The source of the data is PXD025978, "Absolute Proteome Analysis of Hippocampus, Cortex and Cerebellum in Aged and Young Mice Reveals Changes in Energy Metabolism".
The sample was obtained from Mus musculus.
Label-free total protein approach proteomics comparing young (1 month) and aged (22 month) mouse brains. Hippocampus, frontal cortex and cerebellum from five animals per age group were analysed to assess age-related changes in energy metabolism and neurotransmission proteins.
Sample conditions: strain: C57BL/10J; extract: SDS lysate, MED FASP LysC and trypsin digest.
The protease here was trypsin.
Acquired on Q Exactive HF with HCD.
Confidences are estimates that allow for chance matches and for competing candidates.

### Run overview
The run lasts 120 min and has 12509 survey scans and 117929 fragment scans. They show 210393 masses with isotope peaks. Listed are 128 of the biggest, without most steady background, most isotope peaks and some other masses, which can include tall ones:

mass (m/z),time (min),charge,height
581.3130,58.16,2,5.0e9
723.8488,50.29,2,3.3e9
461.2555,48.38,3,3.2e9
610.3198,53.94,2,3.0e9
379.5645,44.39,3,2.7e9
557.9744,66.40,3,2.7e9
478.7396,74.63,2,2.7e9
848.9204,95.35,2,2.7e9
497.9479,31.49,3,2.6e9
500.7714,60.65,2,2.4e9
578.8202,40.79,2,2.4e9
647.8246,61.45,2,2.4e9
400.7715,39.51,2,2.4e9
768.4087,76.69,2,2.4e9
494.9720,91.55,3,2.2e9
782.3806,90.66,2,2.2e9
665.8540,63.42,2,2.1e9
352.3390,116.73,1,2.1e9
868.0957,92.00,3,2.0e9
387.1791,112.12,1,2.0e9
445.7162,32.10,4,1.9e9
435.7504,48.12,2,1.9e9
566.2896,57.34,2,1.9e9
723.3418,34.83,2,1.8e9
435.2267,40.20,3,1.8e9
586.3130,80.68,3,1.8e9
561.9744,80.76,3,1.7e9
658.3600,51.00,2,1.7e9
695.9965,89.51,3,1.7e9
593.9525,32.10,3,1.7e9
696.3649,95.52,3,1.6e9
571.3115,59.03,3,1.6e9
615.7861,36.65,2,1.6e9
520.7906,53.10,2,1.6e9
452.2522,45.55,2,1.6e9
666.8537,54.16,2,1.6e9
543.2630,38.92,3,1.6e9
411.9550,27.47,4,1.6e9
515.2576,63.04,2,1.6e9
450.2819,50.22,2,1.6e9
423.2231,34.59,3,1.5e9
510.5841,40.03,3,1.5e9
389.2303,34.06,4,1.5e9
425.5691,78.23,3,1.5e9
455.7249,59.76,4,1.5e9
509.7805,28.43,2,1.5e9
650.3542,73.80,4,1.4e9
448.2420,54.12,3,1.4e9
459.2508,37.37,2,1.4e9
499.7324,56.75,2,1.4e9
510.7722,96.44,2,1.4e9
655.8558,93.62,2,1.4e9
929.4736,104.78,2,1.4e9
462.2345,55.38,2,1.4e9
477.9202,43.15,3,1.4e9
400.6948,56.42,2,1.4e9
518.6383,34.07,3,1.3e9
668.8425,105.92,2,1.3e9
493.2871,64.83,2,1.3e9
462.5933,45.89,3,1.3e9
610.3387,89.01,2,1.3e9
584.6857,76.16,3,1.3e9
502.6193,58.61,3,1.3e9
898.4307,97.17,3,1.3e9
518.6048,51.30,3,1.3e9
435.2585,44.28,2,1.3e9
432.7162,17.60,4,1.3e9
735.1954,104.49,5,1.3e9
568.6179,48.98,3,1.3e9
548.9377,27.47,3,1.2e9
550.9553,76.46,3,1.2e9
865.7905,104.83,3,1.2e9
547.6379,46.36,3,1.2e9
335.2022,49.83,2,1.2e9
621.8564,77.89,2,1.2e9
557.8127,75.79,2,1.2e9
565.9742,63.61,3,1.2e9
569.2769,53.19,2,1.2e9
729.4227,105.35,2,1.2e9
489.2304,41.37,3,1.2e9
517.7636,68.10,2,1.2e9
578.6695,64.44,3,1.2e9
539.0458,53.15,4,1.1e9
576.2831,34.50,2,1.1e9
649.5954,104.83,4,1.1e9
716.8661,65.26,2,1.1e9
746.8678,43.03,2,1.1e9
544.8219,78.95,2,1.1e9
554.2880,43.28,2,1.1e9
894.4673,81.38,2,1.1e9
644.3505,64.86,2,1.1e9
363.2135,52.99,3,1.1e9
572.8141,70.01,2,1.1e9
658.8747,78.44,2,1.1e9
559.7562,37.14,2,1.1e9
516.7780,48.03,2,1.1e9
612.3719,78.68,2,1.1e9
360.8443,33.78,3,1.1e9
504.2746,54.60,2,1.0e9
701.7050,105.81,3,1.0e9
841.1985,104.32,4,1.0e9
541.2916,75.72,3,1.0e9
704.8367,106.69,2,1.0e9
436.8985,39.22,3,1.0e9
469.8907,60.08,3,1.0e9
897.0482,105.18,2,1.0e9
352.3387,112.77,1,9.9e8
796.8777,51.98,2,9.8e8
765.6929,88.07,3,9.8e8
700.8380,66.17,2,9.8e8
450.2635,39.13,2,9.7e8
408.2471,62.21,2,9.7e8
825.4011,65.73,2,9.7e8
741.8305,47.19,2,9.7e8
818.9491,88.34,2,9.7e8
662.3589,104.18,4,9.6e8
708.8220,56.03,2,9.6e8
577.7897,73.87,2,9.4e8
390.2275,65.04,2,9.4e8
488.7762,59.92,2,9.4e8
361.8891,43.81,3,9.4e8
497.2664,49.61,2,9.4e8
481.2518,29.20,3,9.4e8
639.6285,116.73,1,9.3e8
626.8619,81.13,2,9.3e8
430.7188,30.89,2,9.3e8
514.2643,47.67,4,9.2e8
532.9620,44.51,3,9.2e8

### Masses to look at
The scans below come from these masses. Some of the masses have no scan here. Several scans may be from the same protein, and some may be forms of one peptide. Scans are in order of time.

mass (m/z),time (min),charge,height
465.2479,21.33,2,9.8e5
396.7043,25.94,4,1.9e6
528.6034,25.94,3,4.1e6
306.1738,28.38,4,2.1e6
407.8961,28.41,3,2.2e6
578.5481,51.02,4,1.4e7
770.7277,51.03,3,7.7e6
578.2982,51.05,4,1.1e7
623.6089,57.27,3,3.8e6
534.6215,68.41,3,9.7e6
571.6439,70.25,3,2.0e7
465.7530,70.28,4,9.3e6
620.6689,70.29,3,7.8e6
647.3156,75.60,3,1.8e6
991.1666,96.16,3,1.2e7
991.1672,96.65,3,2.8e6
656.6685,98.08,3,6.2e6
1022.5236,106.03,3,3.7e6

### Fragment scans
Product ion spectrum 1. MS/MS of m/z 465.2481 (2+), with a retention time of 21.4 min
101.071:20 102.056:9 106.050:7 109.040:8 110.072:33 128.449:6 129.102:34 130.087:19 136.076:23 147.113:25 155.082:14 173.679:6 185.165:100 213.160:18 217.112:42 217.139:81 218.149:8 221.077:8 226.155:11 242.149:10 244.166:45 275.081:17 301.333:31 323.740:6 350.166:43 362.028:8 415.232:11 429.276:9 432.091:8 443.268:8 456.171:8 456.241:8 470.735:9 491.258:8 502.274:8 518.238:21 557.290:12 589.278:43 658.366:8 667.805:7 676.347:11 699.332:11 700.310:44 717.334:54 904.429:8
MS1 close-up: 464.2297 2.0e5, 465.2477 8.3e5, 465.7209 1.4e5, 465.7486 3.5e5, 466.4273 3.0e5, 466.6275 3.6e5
Peaks accounted for:
- y1+ +K, 147.113
- y2+ +P, 244.166
- y4+ +GN, 415.232
- y5+ +C, 518.238
- y6+ +A, 589.278
- y7+ +Q, 717.334
- b2+ +VI, 213.160
- y1-H2O+, 129.102
- y1-NH3+, 130.087
- y2-H2O+, 226.155
- y7-NH3+, 700.310
- a2+, 185.165
- parent-H2O++, 456.241
- int. IQ, 242.149
- int. CGN, 275.081
- immonium Q, 101.071
Peptide call: VIQACGNPK
Posterior probability: 99%
Competing matches: none
From: Glypican-1 (Gpc1, Q9QZF2)

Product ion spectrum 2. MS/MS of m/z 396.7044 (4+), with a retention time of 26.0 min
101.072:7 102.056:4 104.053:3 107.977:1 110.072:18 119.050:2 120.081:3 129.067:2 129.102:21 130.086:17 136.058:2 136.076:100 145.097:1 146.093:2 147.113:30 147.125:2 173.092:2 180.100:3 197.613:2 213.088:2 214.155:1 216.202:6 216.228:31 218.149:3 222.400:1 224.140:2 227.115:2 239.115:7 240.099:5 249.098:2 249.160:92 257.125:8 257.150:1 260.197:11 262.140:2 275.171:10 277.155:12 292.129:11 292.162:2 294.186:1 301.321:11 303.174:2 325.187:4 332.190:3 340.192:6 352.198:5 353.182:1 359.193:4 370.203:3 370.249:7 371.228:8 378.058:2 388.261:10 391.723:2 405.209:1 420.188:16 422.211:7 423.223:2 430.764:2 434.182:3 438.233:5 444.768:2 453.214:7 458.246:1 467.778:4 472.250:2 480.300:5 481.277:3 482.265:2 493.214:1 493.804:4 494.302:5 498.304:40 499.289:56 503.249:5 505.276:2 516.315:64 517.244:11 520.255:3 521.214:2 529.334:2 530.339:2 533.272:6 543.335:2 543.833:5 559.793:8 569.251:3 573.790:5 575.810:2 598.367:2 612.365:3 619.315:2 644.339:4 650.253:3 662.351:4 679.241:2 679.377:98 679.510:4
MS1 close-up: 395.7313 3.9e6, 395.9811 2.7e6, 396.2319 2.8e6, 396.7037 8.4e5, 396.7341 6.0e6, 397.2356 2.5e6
Peaks accounted for:
- y1+ +K, 147.113
- y2+ +A, 218.149
- y3+ +G, 275.171
- y4+ +Y, 438.233
- y6+ +QI, 679.377
- y6++, 340.192
- y8++ +VR, 467.778
- y10++ +SE, 575.810
- b4+, 434.182
- b5+ +S, 521.214
- b6+ +E, 650.253
- b8++ +VR, 453.214
- b9++ +Q, 517.244
- b10++ +I, 573.790
- y1-H2O+, 129.102
- y1-NH3+, 130.086
- y6-NH3+, 662.351
- b2-NH3+, 227.115
- a3+, 303.174
- int. YGA, 292.129
- int. QIY, 405.209
- int. SEVR, 472.250
- immonium Q, 101.072
- immonium E, 102.056
- immonium Y, 136.076
Peptide call: SRSCSEVRQIYGAK
Posterior probability: 99%
Competing matches: none
From: Glypican-1 (Gpc1, Q9QZF2)

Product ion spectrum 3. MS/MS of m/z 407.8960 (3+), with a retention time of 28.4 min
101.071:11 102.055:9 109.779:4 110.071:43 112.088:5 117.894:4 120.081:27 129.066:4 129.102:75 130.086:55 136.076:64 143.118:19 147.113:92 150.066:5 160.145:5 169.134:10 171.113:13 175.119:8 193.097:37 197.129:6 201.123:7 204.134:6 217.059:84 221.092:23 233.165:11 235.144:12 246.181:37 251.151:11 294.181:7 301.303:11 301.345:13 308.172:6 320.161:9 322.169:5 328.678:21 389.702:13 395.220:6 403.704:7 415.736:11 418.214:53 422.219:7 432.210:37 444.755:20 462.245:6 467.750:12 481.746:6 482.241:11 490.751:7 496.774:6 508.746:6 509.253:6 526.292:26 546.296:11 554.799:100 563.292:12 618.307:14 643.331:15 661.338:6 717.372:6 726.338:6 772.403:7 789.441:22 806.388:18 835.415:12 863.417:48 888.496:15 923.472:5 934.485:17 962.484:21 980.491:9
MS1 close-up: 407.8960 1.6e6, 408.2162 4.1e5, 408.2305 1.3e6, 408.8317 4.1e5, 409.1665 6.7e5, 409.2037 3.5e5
Peaks accounted for:
- y1+ +K, 147.113
- y2+ +V, 246.181
- y4+ +YH, 546.296
- y6+ +SR, 789.441
- y6++, 395.220
- y7+ +V, 888.496
- y7++, 444.755
- y8++ +Y, 526.292
- y9++ +G, 554.799
- b2+ +LG, 171.113
- y1-H2O+, 129.102
- y1-NH3+, 130.086
- y6-NH3+, 772.403
- a2+, 143.118
- int. GYV, 320.161
- immonium H, 110.071
- immonium R-NH3, 112.088
- immonium Y, 136.076
Peptide call: LGYVSRYHVK
Posterior probability: 99%
Competing matches: none
From: Eukaryotic translation initiation factor 3 subunit D (Eif3d, O70194)

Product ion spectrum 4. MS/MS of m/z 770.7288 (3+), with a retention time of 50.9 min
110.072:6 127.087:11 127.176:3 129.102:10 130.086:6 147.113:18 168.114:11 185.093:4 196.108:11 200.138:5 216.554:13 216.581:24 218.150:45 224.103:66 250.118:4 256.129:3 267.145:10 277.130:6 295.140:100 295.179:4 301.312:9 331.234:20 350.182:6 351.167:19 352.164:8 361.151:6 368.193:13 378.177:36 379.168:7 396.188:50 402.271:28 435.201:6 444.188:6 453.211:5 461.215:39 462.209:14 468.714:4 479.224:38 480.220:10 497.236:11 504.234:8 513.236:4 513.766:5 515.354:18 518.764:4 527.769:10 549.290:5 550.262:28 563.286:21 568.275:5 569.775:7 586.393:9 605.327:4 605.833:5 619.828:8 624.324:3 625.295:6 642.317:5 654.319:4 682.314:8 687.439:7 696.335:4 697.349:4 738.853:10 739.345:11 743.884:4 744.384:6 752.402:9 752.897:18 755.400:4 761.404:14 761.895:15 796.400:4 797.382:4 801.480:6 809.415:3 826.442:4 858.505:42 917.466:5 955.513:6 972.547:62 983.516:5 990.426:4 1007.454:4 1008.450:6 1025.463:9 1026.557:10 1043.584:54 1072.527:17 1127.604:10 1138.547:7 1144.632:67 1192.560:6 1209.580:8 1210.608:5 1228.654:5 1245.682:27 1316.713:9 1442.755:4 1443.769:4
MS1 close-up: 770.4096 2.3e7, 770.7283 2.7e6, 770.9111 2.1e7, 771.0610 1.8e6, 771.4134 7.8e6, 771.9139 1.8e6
Peaks accounted for:
- y1+ +K, 147.113
- y10+, 1072.527
- b9+, 917.466
- b10++ +H, 527.769
- b11++ +A, 563.286
- b12++ +L, 619.828
- y1-H2O+, 129.102
- y1-NH3+, 130.086
- b10-H2O++, 518.764
- immonium H, 110.072
Peptide call: SSSSRTPLTHALPGLSEQEGQK
Posterior probability: 60%
Competing matches: none
From: Glypican-1 (Gpc1, Q9QZF2), if the peptide is right

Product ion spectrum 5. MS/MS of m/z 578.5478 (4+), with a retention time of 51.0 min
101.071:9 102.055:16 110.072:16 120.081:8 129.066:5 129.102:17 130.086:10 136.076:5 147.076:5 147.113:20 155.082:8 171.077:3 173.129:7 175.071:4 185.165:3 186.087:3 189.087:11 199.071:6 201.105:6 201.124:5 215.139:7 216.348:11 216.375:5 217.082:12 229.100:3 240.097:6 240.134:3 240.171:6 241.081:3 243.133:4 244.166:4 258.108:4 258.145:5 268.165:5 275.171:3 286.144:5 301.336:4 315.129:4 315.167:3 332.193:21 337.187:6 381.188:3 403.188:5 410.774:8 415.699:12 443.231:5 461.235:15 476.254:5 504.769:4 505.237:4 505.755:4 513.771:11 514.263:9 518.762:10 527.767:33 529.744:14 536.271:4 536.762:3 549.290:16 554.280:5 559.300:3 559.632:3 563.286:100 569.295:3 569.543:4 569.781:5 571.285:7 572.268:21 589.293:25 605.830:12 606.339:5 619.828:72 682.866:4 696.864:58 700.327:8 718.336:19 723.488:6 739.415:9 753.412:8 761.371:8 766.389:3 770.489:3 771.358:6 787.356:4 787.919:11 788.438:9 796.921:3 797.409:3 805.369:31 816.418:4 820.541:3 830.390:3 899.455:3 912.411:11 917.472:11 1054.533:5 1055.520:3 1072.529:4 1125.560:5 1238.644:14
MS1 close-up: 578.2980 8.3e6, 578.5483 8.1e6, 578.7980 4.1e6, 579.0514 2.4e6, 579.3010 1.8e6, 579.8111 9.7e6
Peaks accounted for:
- y1+ +K, 147.113
- y2+ +Q, 275.171
- y3+ +G, 332.193
- y4+ +E, 461.235
- y5+ +Q, 589.293
- y6+ +E, 718.336
- y7+ +S, 805.369
- y7++, 403.188
- y10+ +PGL, 1072.529
- y10++, 536.762
- b2+ +SS, 175.071
- b5+ +SSR, 505.237
- b8+ +TPL, 816.418
- b9+ +T, 917.472
- b10+ +H, 1054.533
- b10++, 527.767
- b11+ +A, 1125.560
- b11++, 563.286
- b12+ +L, 1238.644
- b12++, 619.828
- b14++ +PG, 696.864
- b15++ +L, 753.412
- b16++ +S, 796.921
- y1-H2O+, 129.102
- y1-NH3+, 130.086
- y2-NH3+, 258.145
- y3-NH3+, 315.167
- y5-H2O+, 571.285
- y5-NH3+, 572.268
- y5-H2O++, 286.144
- y6-H2O+, 700.327
- y7-H2O+, 787.356
- b9-H2O+, 899.455
- b10-H2O++, 518.762
- b11-H2O++, 554.280
- b16-H2O++, 787.919
- a2+, 147.076
- int. PG, 155.082
- int. LS-CO, 173.129
- int. GQ, 186.087
- int. SE-CO, 189.087
- int. SE-H2O, 199.071
- int. LS, 201.124
- int. LT, 215.139
- int. SE, 217.082
- int. EQ-H2O, 240.097
- int. EQ, 258.108
- int. LPG, 268.165
- int. QEG, 315.129
- immonium Q, 101.071
- immonium E, 102.055
- immonium H, 110.072
Peptide call: SSSSRTPLTHALPGLSEQEGQK isolated at M+1
Posterior probability: 99%
Competing matches: none
From: Glypican-1 (Gpc1, Q9QZF2)

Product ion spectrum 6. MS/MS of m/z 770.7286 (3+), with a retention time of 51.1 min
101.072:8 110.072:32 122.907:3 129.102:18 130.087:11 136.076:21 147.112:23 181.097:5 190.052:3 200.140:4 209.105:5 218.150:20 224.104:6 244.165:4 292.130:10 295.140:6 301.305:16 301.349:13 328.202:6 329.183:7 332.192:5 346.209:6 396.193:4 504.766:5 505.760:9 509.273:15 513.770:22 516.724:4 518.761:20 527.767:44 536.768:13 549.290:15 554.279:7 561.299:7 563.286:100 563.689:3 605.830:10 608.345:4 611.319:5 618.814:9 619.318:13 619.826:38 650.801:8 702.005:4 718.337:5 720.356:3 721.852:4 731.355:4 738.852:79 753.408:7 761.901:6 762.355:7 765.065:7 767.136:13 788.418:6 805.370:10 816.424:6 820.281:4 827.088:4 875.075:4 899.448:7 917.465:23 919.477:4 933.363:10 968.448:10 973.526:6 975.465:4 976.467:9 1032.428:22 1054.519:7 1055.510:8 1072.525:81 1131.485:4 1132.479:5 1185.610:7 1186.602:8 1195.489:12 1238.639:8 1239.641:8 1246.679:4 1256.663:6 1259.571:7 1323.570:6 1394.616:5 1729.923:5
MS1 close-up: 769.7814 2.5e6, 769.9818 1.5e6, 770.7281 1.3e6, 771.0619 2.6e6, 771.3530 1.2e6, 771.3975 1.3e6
Peaks accounted for:
- y1+ +K, 147.112
- y3+ +GQ, 332.192
- y6+ +EQE, 718.337
- y7+ +S, 805.370
- y9+ +GL, 975.465
- y10+ +P, 1072.525
- y10++, 536.768
- y11+ +L, 1185.610
- y12+ +A, 1256.663
- b8+, 816.424
- b9+ +T, 917.465
- b10+ +H, 1054.519
- b10++, 527.767
- b11++ +A, 563.286
- b12+ +L, 1238.639
- b12++, 619.826
- b15++ +PGL, 753.408
- y1-H2O+, 129.102
- y1-NH3+, 130.087
- y10-NH3+, 1055.510
- b9-H2O+, 899.448
- b10-H2O++, 518.761
- b11-H2O++, 554.279
- b12-NH3++, 611.319
- b16-NH3++, 788.418
- int. HA, 209.105
- immonium Q, 101.072
- immonium H, 110.072
- b12+ 13C, 1239.641
Peptide call: SSSSRTPLTHALPGLSEQEGQK
Posterior probability: 90%
Competing matches: none
From: Glypican-1 (Gpc1, Q9QZF2)

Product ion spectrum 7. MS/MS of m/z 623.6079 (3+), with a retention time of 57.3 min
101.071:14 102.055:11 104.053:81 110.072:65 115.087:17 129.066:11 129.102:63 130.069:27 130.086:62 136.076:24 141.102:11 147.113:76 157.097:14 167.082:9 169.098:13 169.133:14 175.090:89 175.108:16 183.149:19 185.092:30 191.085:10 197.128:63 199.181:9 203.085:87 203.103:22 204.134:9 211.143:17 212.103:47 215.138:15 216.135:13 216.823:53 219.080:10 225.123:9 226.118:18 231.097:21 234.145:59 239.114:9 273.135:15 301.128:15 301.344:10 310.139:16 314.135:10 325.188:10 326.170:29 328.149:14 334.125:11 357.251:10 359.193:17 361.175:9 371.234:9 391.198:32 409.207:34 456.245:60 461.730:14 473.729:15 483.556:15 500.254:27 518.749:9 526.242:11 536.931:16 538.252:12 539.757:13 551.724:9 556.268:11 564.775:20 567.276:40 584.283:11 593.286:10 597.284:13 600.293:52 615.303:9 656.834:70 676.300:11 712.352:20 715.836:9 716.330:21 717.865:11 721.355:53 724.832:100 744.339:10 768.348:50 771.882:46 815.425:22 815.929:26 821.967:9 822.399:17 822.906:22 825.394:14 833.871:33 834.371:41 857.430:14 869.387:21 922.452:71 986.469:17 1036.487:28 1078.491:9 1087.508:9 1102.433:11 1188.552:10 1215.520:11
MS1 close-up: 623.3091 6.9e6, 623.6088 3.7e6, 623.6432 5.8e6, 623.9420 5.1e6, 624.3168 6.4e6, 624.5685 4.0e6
Peaks accounted for:
- y1+ +K, 147.113
- y2+ +S, 234.145
- y9++, 539.757
- y12++ +ASD, 676.300
- y13++ +P, 724.832
- y14++ +S, 768.348
- y15++ +M, 833.871
- y16++ +A, 869.387
- b2+ +MA, 203.085
- b3+ +M, 334.125
- y1-H2O+, 129.102
- y1-NH3+, 130.086
- y2-H2O+, 216.135
- y8-NH3++, 473.729
- a2+, 175.090
- immonium M, 104.053
- y15++ 13C, 834.371
Peptide call: MAMSPASDDRCWNGISK
Posterior probability: 99%
Competing matches: none
From: Glypican-1 (Gpc1, Q9QZF2)

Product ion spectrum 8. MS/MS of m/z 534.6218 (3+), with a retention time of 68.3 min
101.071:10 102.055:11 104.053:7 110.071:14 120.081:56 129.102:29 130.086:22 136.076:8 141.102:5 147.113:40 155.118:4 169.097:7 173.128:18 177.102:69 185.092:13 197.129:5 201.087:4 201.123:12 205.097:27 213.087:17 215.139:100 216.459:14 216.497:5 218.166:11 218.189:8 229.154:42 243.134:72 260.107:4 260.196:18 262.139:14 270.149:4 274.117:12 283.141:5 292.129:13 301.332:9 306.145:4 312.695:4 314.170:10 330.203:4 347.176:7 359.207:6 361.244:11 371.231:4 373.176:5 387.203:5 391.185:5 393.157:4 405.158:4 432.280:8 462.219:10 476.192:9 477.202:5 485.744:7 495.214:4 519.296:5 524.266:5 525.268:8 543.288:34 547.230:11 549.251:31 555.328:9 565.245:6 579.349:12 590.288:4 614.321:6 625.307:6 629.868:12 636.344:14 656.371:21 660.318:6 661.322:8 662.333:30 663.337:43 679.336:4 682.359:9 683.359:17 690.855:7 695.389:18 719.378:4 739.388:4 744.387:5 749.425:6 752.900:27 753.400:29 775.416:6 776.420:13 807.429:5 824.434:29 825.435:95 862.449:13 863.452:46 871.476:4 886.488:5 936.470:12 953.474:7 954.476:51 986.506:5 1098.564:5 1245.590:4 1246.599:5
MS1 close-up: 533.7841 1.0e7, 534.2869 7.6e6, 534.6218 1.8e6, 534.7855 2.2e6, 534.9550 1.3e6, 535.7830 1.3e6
Peaks accounted for:
- y1+ +K, 147.113
- y2+ +L, 260.196
- y4+ +MQ, 519.296
- y9++, 579.349
- y10++ +T, 629.868
- y11++ +M, 695.389
- y12++ +D, 752.900
- b2+ +PD, 213.087
- b8++, 485.744
- y1-H2O+, 129.102
- y1-NH3+, 130.086
- y3-NH3+, 371.231
- y7-NH3+, 871.476
- y12-NH3++, 744.387
- b12-H2O++, 719.378
- a2+, 185.092
- immonium Q, 101.071
- immonium M, 104.053
- y12++ 13C, 753.400
Peptide call: PDMTIRQQIMQLK
Posterior probability: 90%
Competing matches: none
From: Glypican-1 (Gpc1, Q9QZF2)

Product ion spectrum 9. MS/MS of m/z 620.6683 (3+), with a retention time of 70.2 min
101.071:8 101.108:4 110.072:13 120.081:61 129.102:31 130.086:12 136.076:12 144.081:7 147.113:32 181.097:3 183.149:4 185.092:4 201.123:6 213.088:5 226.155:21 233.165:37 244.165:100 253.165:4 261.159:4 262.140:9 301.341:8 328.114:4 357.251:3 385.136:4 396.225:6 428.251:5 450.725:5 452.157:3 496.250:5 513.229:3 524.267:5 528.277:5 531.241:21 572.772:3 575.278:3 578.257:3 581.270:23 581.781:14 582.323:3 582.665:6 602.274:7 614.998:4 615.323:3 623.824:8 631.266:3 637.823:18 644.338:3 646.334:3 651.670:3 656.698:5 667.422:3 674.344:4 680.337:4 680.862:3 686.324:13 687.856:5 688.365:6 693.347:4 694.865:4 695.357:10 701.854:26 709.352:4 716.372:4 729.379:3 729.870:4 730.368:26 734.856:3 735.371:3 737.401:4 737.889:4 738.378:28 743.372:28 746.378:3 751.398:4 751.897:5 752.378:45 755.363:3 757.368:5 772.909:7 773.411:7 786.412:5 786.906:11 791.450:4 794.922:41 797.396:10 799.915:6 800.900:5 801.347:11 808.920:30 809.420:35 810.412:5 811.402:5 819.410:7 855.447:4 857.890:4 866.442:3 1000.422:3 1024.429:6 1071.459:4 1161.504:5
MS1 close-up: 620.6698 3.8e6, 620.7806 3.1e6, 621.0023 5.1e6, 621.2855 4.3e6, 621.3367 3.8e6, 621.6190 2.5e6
Peaks accounted for:
- y1+ +K, 147.113
- y2+ +P, 244.165
- y3+ +L, 357.251
- y14+++, 582.323
- b7++, 450.725
- b8++ +F, 524.267
- b10++ +NL, 637.823
- b11++ +Q, 701.854
- b12++ +T, 752.378
- b13++ +L, 808.920
- y1-H2O+, 129.102
- y1-NH3+, 130.086
- y2-H2O+, 226.155
- y13-NH3++, 786.412
- b6-NH3+, 755.363
- b9-NH3++, 572.772
- b11-NH3++, 693.347
- b12-H2O++, 743.372
- b13-H2O++, 799.915
- parent-NH3+++, 614.998
- immonium Q, 101.071
- immonium K, 101.108
- immonium F, 120.081
- b13++ 13C, 809.420
Peptide call: DRRNMVQFNLQTLPK
Posterior probability: 99%
Competing matches: none
From: Eukaryotic translation initiation factor 3 subunit D (Eif3d, O70194)

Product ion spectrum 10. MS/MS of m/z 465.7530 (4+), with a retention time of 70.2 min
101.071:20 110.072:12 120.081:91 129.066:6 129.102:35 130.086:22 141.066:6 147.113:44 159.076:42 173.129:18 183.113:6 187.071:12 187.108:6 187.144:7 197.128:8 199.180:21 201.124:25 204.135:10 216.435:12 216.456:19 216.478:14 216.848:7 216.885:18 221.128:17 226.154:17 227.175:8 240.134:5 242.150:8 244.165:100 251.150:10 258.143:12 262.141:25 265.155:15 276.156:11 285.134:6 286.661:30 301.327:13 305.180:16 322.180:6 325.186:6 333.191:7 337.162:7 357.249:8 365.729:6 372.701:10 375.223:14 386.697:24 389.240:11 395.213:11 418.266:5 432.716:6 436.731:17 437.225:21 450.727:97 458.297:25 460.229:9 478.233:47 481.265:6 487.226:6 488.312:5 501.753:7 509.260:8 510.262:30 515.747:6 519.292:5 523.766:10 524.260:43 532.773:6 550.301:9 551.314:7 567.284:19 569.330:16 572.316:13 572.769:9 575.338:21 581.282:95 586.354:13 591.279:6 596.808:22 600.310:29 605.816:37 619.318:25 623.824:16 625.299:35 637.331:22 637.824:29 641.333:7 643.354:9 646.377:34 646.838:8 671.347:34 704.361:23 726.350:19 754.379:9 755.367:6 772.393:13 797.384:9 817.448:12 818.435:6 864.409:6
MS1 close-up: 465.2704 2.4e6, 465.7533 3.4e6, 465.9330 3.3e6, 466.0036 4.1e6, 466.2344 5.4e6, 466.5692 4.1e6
Same neutral mass as scan 9, at another charge and at about the same time. Shared peaks include that scan's b7++, b8++, b10++, y1+, y2+ and y3+.
Peaks accounted for:
- y1+ +K, 147.113
- y2+ +P, 244.165
- y3+ +L, 357.249
- y4+ +T, 458.297
- y5+ +Q, 586.354
- b5++, 337.162
- b6+ +V, 772.393
- b6++, 386.697
- b7++ +Q, 450.727
- b8++ +F, 524.260
- b9++ +N, 581.282
- b10++ +L, 637.824
- y1-H2O+, 129.102
- y1-NH3+, 130.086
- y2-H2O+, 226.154
- y5-NH3+, 569.330
- b6-H2O+, 754.379
- b6-NH3+, 755.367
- b8-NH3++, 515.747
- b9-NH3++, 572.769
- immonium Q, 101.071
- immonium F, 120.081
Peptide call: DRRNMVQFNLQTLPK
Posterior probability: 99%
Competing matches: none
From: Eukaryotic translation initiation factor 3 subunit D (Eif3d, O70194)
Probably mixed in: IHGEISIASVIEK [z=3] - b2+ 251.150, y2+ 276.156, y3+ 389.240, b5+ 550.301, y5+ 575.338, b6+ 637.331, y6+ 646.377

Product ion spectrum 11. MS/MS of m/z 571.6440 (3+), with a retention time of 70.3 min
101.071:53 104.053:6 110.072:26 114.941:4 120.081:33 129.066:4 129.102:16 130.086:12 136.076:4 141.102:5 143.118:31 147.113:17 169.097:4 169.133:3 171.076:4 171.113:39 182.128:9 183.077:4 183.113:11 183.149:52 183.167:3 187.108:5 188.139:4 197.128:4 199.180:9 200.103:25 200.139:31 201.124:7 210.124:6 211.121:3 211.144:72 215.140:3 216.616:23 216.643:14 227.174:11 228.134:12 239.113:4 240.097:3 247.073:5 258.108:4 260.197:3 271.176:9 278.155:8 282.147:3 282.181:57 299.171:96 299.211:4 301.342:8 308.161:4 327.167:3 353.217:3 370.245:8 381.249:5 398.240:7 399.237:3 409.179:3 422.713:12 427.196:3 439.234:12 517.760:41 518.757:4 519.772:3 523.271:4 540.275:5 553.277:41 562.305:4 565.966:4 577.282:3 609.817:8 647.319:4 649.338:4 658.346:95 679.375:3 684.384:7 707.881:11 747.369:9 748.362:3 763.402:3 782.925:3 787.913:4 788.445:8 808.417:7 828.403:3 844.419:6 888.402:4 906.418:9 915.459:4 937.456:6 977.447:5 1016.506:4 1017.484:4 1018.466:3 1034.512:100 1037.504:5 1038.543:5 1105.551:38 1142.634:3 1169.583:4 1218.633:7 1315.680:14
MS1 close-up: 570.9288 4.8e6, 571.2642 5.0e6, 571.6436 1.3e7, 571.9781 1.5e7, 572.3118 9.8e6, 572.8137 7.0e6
Peaks accounted for:
- y1+ +K, 147.113
- y2+ +M, 278.155
- y7+, 808.417
- y8+ +E, 937.456
- y9+ +P, 1034.512
- y9++, 517.760
- y10+ +A, 1105.551
- y10++, 553.277
- y11+ +L, 1218.633
- y11++, 609.817
- y12+ +P, 1315.680
- y12++, 658.346
- y13++ +V, 707.881
- b2+ +VA, 171.113
- b3+ +Q, 299.171
- b4+ +V, 398.240
- y1-H2O+, 129.102
- y1-NH3+, 130.086
- y9-H2O+, 1016.506
- y9-NH3+, 1017.484
- y12-H2O++, 649.338
- y14-NH3++, 763.402
- b3-NH3+, 282.147
- a2+, 143.118
- a3+, 271.176
- a4+, 370.245
- parent-NH3+++, 565.966
- int. AP-CO, 141.102
- int. AP, 169.097
- int. VP-CO, 169.133
- int. PL-CO, 183.149
- int. VP, 197.128
- int. AQ, 200.103
- int. QV-CO, 200.139
- int. PL, 211.144
- int. QV, 228.134
- int. PLA, 282.181
- int. VPLA, 381.249
- immonium Q, 101.071
- immonium M, 104.053
Peptide call: VAQVPLAPECSRAIMK
Posterior probability: 99%
Competing matches: none
From: Glypican-1 (Gpc1, Q9QZF2)

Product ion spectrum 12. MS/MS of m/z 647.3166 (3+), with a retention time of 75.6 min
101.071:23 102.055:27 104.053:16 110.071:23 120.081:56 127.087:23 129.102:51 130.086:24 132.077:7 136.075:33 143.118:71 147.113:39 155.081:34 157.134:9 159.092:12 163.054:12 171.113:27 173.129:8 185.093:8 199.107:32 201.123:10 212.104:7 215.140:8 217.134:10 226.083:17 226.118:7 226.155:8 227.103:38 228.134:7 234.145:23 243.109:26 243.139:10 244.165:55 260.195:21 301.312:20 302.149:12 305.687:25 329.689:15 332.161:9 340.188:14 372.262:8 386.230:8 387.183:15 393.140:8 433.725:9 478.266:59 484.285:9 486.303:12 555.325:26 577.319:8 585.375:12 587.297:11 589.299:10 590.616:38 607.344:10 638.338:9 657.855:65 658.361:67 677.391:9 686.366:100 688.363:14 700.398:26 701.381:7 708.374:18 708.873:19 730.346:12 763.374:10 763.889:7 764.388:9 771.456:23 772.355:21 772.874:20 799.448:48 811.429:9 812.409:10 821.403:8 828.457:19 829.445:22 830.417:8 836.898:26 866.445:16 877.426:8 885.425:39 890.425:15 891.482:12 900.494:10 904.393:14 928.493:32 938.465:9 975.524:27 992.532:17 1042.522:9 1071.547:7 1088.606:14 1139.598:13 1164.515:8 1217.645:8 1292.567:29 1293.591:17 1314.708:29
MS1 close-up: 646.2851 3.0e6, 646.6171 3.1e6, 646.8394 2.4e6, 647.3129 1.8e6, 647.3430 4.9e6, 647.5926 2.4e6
Peaks accounted for:
- y1+ +K, 147.113
- y2+ +S, 234.145
- y4+ +PF, 478.266
- y7+ +PYQ, 866.445
- y7++, 433.725
- y13++, 836.898
- y14++ +P, 885.425
- y14+++, 590.616
- b2+ +AV, 171.113
- y1-H2O+, 129.102
- y1-NH3+, 130.086
- y5-NH3+, 589.299
- y12-H2O++, 763.374
- a2+, 143.118
- int. PFS, 332.161
- immonium Q, 101.071
- immonium E, 102.055
- immonium M, 104.053
- immonium F, 120.081
- immonium Y, 136.075
Peptide call: AVPEQFRDMPYQPFSK
Posterior probability: 90%
Competing matches: none
From: Eukaryotic translation initiation factor 3 subunit D (Eif3d, O70194)

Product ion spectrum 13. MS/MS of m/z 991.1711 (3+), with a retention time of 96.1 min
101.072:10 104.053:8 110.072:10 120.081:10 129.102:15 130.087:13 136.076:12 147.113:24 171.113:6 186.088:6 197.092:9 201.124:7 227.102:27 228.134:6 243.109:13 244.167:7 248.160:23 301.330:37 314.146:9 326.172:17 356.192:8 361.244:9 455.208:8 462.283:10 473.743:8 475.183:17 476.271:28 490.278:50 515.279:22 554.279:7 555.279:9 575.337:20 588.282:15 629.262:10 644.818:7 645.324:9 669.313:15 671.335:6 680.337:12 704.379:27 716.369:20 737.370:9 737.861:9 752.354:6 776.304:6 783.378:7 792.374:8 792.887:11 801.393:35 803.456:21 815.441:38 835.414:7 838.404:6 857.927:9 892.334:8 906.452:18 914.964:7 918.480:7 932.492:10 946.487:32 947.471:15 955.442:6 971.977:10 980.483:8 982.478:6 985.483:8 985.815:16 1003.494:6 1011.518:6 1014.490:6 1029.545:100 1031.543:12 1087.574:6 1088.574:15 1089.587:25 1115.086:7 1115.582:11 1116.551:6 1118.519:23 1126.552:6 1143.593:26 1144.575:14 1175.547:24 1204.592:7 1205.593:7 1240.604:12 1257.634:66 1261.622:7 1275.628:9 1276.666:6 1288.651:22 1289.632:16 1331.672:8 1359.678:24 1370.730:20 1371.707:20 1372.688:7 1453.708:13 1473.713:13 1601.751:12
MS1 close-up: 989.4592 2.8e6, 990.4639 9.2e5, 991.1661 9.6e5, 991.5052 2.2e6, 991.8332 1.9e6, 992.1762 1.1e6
Peaks accounted for:
- y1+ +K, 147.113
- y2+ +T, 248.160
- y3+ +I, 361.244
- y4+ +D, 476.271
- y5+ +V, 575.337
- y6+ +E, 704.379
- y7+ +V, 803.456
- y8+ +E, 932.492
- y9+ +P, 1029.545
- y9++, 515.279
- y10+ +N, 1143.593
- y11+ +N, 1257.634
- y12+ +I, 1370.730
- b4+, 490.278
- b6+ +PE, 716.369
- b7+ +V, 815.441
- b8+ +M, 946.487
- b8++, 473.743
- b9+ +G, 1003.494
- b10+ +D, 1118.519
- b11+ +G, 1175.547
- b11++, 588.282
- b12+ +L, 1288.651
- b12++, 644.818
- b13+ +A, 1359.678
- b13++, 680.337
- b14+ +N, 1473.713
- b14++, 737.370
- b15+ +Q, 1601.751
- b15++, 801.393
- b16++ +I, 857.927
- b17++ +N, 914.964
- b18++ +N, 971.977
- y1-H2O+, 129.102
- y1-NH3+, 130.087
- y9-H2O+, 1011.518
- y10-NH3+, 1126.552
- y11-NH3+, 1240.604
- y17-H2O++, 918.480
- y24-NH3++, 1289.632
- b13-H2O++, 671.335
- b15-H2O++, 792.374
- b15-NH3++, 792.887
- b17-NH3++, 906.452
- a4+, 462.283
- a13+, 1331.672
- parent-NH3+++, 985.483
- int. GL, 171.113
- int. AN, 186.088
- int. PE, 227.102
- int. IN, 228.134
- int. NQ, 243.109
- int. ANQ, 314.146
- int. PEV, 326.172
- int. NQI, 356.192
- int. PEVEV, 554.279
- int. PEVMGD, 629.262
- int. PEVEVD, 669.313
- immonium Q, 101.072
- immonium M, 104.053
- immonium Y, 136.076
- b12++ 13C, 645.324
- parent-NH3+++ 13C, 985.815
Peptide call: GRYLPEVMGDGLANQINNPEVEVDITK
Posterior probability: 90%
Competing matches: none
From: Glypican-1 (Gpc1, Q9QZF2)

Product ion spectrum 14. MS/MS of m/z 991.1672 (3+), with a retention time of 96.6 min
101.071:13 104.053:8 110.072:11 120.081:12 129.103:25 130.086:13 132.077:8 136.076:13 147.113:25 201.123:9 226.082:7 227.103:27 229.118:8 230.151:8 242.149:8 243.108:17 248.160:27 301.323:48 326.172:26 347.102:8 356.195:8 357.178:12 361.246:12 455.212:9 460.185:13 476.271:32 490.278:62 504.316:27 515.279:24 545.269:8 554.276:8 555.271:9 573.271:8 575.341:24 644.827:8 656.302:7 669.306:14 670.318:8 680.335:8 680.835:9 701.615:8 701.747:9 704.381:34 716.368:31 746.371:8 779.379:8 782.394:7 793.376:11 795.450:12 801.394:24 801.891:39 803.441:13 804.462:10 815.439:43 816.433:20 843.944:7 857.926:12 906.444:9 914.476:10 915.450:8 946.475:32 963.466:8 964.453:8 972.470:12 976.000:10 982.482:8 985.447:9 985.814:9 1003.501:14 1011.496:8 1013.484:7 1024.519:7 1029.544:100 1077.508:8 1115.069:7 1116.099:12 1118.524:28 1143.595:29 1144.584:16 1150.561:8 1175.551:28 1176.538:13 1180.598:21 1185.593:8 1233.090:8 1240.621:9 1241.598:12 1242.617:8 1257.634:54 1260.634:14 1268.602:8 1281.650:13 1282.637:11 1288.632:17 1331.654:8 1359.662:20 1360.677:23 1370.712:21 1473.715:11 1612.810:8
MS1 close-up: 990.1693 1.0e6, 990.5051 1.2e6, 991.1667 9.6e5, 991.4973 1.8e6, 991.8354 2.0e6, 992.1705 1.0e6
The same precursor as scan 13. The peaks in common include that scan's y5+, y6+, y7+, y9+, y9++, y10+, y11+ and y12+.
Peaks accounted for:
- y1+ +K, 147.113
- y2+ +T, 248.160
- y3+ +I, 361.246
- y4+ +D, 476.271
- y5+ +V, 575.341
- y6+ +E, 704.381
- y7+ +V, 803.441
- y9+ +PE, 1029.544
- y9++, 515.279
- y10+ +N, 1143.595
- y11+ +N, 1257.634
- y12+ +I, 1370.712
- y14+ +NQ, 1612.810
- y23++, 1241.598
- b4+, 490.278
- b6+ +PE, 716.368
- b7+ +V, 815.439
- b8+ +M, 946.475
- b9+ +G, 1003.501
- b10+ +D, 1118.524
- b11+ +G, 1175.551
- b12+ +L, 1288.632
- b12++, 644.827
- b13+ +A, 1359.662
- b13++, 680.335
- b14+ +N, 1473.715
- b15++ +Q, 801.394
- b16++ +I, 857.926
- y1-H2O+, 129.103
- y1-NH3+, 130.086
- y2-H2O+, 230.151
- y8-H2O+, 914.476
- y8-NH3+, 915.450
- y11-NH3+, 1240.621
- y18-H2O++, 976.000
- y23-NH3++, 1233.090
- b17-NH3++, 906.444
- b18-NH3++, 963.466
- b19-H2O++, 1011.496
- a12+, 1260.634
- int. EV-CO, 201.123
- int. PE, 227.103
- int. EV, 229.118
- int. QI, 242.149
- int. NQ, 243.108
- int. PEV, 326.172
- int. NQI, 356.195
- int. DGLA, 357.178
- int. PEVE, 455.212
- int. PEVEVD, 669.306
- immonium Q, 101.071
- immonium M, 104.053
- immonium Y, 136.076
- b13++ 13C, 680.835
- b15++ 13C, 801.891
- b13+ 13C, 1360.677
Peptide call: GRYLPEVMGDGLANQINNPEVEVDITK
Posterior probability: 99%
Competing matches: none
From: Glypican-1 (Gpc1, Q9QZF2)

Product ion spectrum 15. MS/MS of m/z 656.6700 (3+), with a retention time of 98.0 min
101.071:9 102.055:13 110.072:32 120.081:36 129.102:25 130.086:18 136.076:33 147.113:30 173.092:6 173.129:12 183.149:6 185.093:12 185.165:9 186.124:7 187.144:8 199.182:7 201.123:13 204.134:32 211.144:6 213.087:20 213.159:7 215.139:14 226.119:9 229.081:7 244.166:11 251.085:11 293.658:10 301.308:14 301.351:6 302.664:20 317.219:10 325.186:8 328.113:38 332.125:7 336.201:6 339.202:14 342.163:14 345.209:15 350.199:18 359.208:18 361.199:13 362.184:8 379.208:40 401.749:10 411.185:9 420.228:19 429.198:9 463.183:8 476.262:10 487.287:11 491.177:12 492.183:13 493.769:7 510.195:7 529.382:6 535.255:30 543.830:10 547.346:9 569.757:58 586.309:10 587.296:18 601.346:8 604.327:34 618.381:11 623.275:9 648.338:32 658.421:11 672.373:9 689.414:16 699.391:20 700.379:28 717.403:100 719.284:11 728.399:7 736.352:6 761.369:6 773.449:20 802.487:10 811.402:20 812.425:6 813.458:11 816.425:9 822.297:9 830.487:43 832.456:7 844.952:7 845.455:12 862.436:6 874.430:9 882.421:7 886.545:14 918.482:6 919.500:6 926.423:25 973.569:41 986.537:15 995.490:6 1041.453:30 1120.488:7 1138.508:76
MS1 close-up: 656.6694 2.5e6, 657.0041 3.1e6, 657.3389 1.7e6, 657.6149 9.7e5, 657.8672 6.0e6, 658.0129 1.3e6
Peaks accounted for:
- y1+ +K, 147.113
- y2+ +G, 204.134
- y3+ +L, 317.219
- y4+ +C, 420.228
- y5+ +D, 535.255
- y6+ +L, 648.338
- y7+ +Y, 811.402
- y8+ +D, 926.423
- y9+ +D, 1041.453
- y10+ +P, 1138.508
- y10++, 569.757
- b3+ +QLH, 379.208
- b4+ +P, 476.262
- b5++ +Q, 302.664
- b6+ +L, 717.403
- b6++, 359.208
- b7+ +L, 830.487
- y1-H2O+, 129.102
- y1-NH3+, 130.086
- y2-H2O+, 186.124
- y10-H2O+, 1120.488
- b3-H2O+, 361.199
- b3-NH3+, 362.184
- b5-H2O+, 586.309
- b5-NH3+, 587.296
- b5-H2O++, 293.658
- b6-H2O+, 699.391
- b6-NH3+, 700.379
- b6-H2O++, 350.199
- b7-NH3+, 813.458
- a1+, 101.071
- a6+, 689.414
- int. LP-CO, 183.149
- int. PD-CO, 185.093
- int. LP, 211.144
- int. PD, 213.087
- int. PQ, 226.119
- int. PDD, 328.113
- int. LDC, 332.125
- int. PQL, 339.202
- int. PDDY, 491.177
- int. PDDYLD, 719.284
- immonium H, 110.072
- immonium Y, 136.076
Peptide call: QLHPQLLPDDYLDCLGK
Posterior probability: 99%
Competing matches: none
From: Glypican-1 (Gpc1, Q9QZF2)
Probably mixed in: EQDHIIIIPRGLSFSEATASTLVK [z=4] - b4+ 510.195, y5+ 547.346, y6+ 618.381, b5+ 623.275

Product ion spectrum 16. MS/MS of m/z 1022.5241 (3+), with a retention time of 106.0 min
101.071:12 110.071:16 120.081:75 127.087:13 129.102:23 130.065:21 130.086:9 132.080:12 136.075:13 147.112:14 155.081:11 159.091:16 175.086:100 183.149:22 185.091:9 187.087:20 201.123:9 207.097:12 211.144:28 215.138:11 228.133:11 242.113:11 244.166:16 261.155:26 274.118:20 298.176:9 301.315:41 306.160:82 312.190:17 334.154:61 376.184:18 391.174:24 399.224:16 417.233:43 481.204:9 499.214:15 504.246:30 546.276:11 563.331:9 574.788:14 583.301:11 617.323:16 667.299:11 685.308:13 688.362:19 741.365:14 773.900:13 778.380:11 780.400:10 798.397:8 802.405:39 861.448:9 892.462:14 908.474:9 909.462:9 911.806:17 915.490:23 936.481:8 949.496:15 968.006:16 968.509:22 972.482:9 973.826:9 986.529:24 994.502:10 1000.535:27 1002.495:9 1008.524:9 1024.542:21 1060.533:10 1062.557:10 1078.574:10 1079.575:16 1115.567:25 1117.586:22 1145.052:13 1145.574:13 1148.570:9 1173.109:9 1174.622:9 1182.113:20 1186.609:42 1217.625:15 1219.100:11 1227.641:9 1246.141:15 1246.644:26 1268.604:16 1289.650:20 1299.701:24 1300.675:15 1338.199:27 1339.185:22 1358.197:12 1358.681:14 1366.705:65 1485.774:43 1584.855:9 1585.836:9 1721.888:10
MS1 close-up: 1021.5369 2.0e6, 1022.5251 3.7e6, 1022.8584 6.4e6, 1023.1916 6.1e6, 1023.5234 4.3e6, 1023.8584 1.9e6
Peaks accounted for:
- y1+ +K, 147.112
- y2+ +N, 261.155
- y3+ +D, 376.184
- y4+ +Q, 504.246
- y5+ +L, 617.323
- y6+ +A, 688.362
- y7+ +N, 802.405
- y8+ +I, 915.490
- y9+ +A, 986.529
- y10+ +E, 1115.567
- y11+ +A, 1186.609
- y12+ +L, 1299.701
- y13+ +W, 1485.774
- y14+ +V, 1584.855
- y15+ +H, 1721.888
- y15++, 861.448
- y18++ +GGV, 968.006
- y19++ +I, 1024.542
- y21++ +SV, 1117.586
- y22++ +E, 1182.113
- y23++ +A, 1217.625
- y24++ +G, 1246.141
- y25++ +S, 1289.650
- y26++ +P, 1338.199
- y26+++, 892.462
- y27++ +G, 1366.705
- b2+ +FW, 334.154
- b3+ +G, 391.174
- b15++, 741.365
- y1-H2O+, 129.102
- y1-NH3+, 130.086
- y9-H2O+, 968.509
- y22-H2O++, 1173.109
- y27-NH3++, 1358.197
- b7-H2O+, 685.308
- a2+, 306.160
- int. GP-CO, 127.087
- int. GP, 155.081
- int. PS, 185.091
- int. IN, 228.133
- int. GPS, 242.113
- immonium Q, 101.071
- immonium H, 110.071
- immonium F, 120.081
- immonium W, 159.091
- y24++ 13C, 1246.644
Peptide call: FWGPSGAESVIGGVHVWLAEAINALQDNK
Posterior probability: 99%
Competing matches: none
From: Glypican-1 (Gpc1, Q9QZF2)

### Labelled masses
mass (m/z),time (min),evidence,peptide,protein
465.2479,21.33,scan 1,VIQACGNPK,Gpc1
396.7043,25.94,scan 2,SRSCSEVRQIYGAK,Gpc1
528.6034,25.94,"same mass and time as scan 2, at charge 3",SRSCSEVRQIYGAK,Gpc1
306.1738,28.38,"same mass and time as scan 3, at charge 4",LGYVSRYHVK,Eif3d
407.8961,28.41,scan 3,LGYVSRYHVK,Eif3d
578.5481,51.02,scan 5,SSSSRTPLTHALPGLSEQEGQK isolated at M+1,Gpc1
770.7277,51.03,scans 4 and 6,SSSSRTPLTHALPGLSEQEGQK,Gpc1
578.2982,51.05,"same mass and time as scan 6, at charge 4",SSSSRTPLTHALPGLSEQEGQK,Gpc1
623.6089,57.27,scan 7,MAMSPASDDRCWNGISK,Gpc1
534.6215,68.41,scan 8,PDMTIRQQIMQLK,Gpc1
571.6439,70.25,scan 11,VAQVPLAPECSRAIMK,Gpc1
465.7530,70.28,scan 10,DRRNMVQFNLQTLPK,Eif3d
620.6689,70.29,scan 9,DRRNMVQFNLQTLPK,Eif3d
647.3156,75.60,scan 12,AVPEQFRDMPYQPFSK,Eif3d
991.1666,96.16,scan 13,GRYLPEVMGDGLANQINNPEVEVDITK,Gpc1
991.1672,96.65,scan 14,GRYLPEVMGDGLANQINNPEVEVDITK,Gpc1
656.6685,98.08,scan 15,QLHPQLLPDDYLDCLGK,Gpc1
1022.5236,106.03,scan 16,FWGPSGAESVIGGVHVWLAEAINALQDNK,Gpc1

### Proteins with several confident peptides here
- Scans 1, 2, 5, 6, 7, 8, 11, 13, 14, 15 and 16: 9 peptides of Glypican-1 (Gpc1, Q9QZF2). These scans cover residues 29-42, 177-193, 236-251, 303-331, 338-346, 404-460 and 506-527 of its 557 residues. Scan 4 may belong here too.
- Scans 3, 9, 10 and 12: 3 peptides of Eukaryotic translation initiation factor 3 subunit D (Eif3d, O70194). These scans cover residues 20-35, 110-124 and 449-458 of its 548 residues.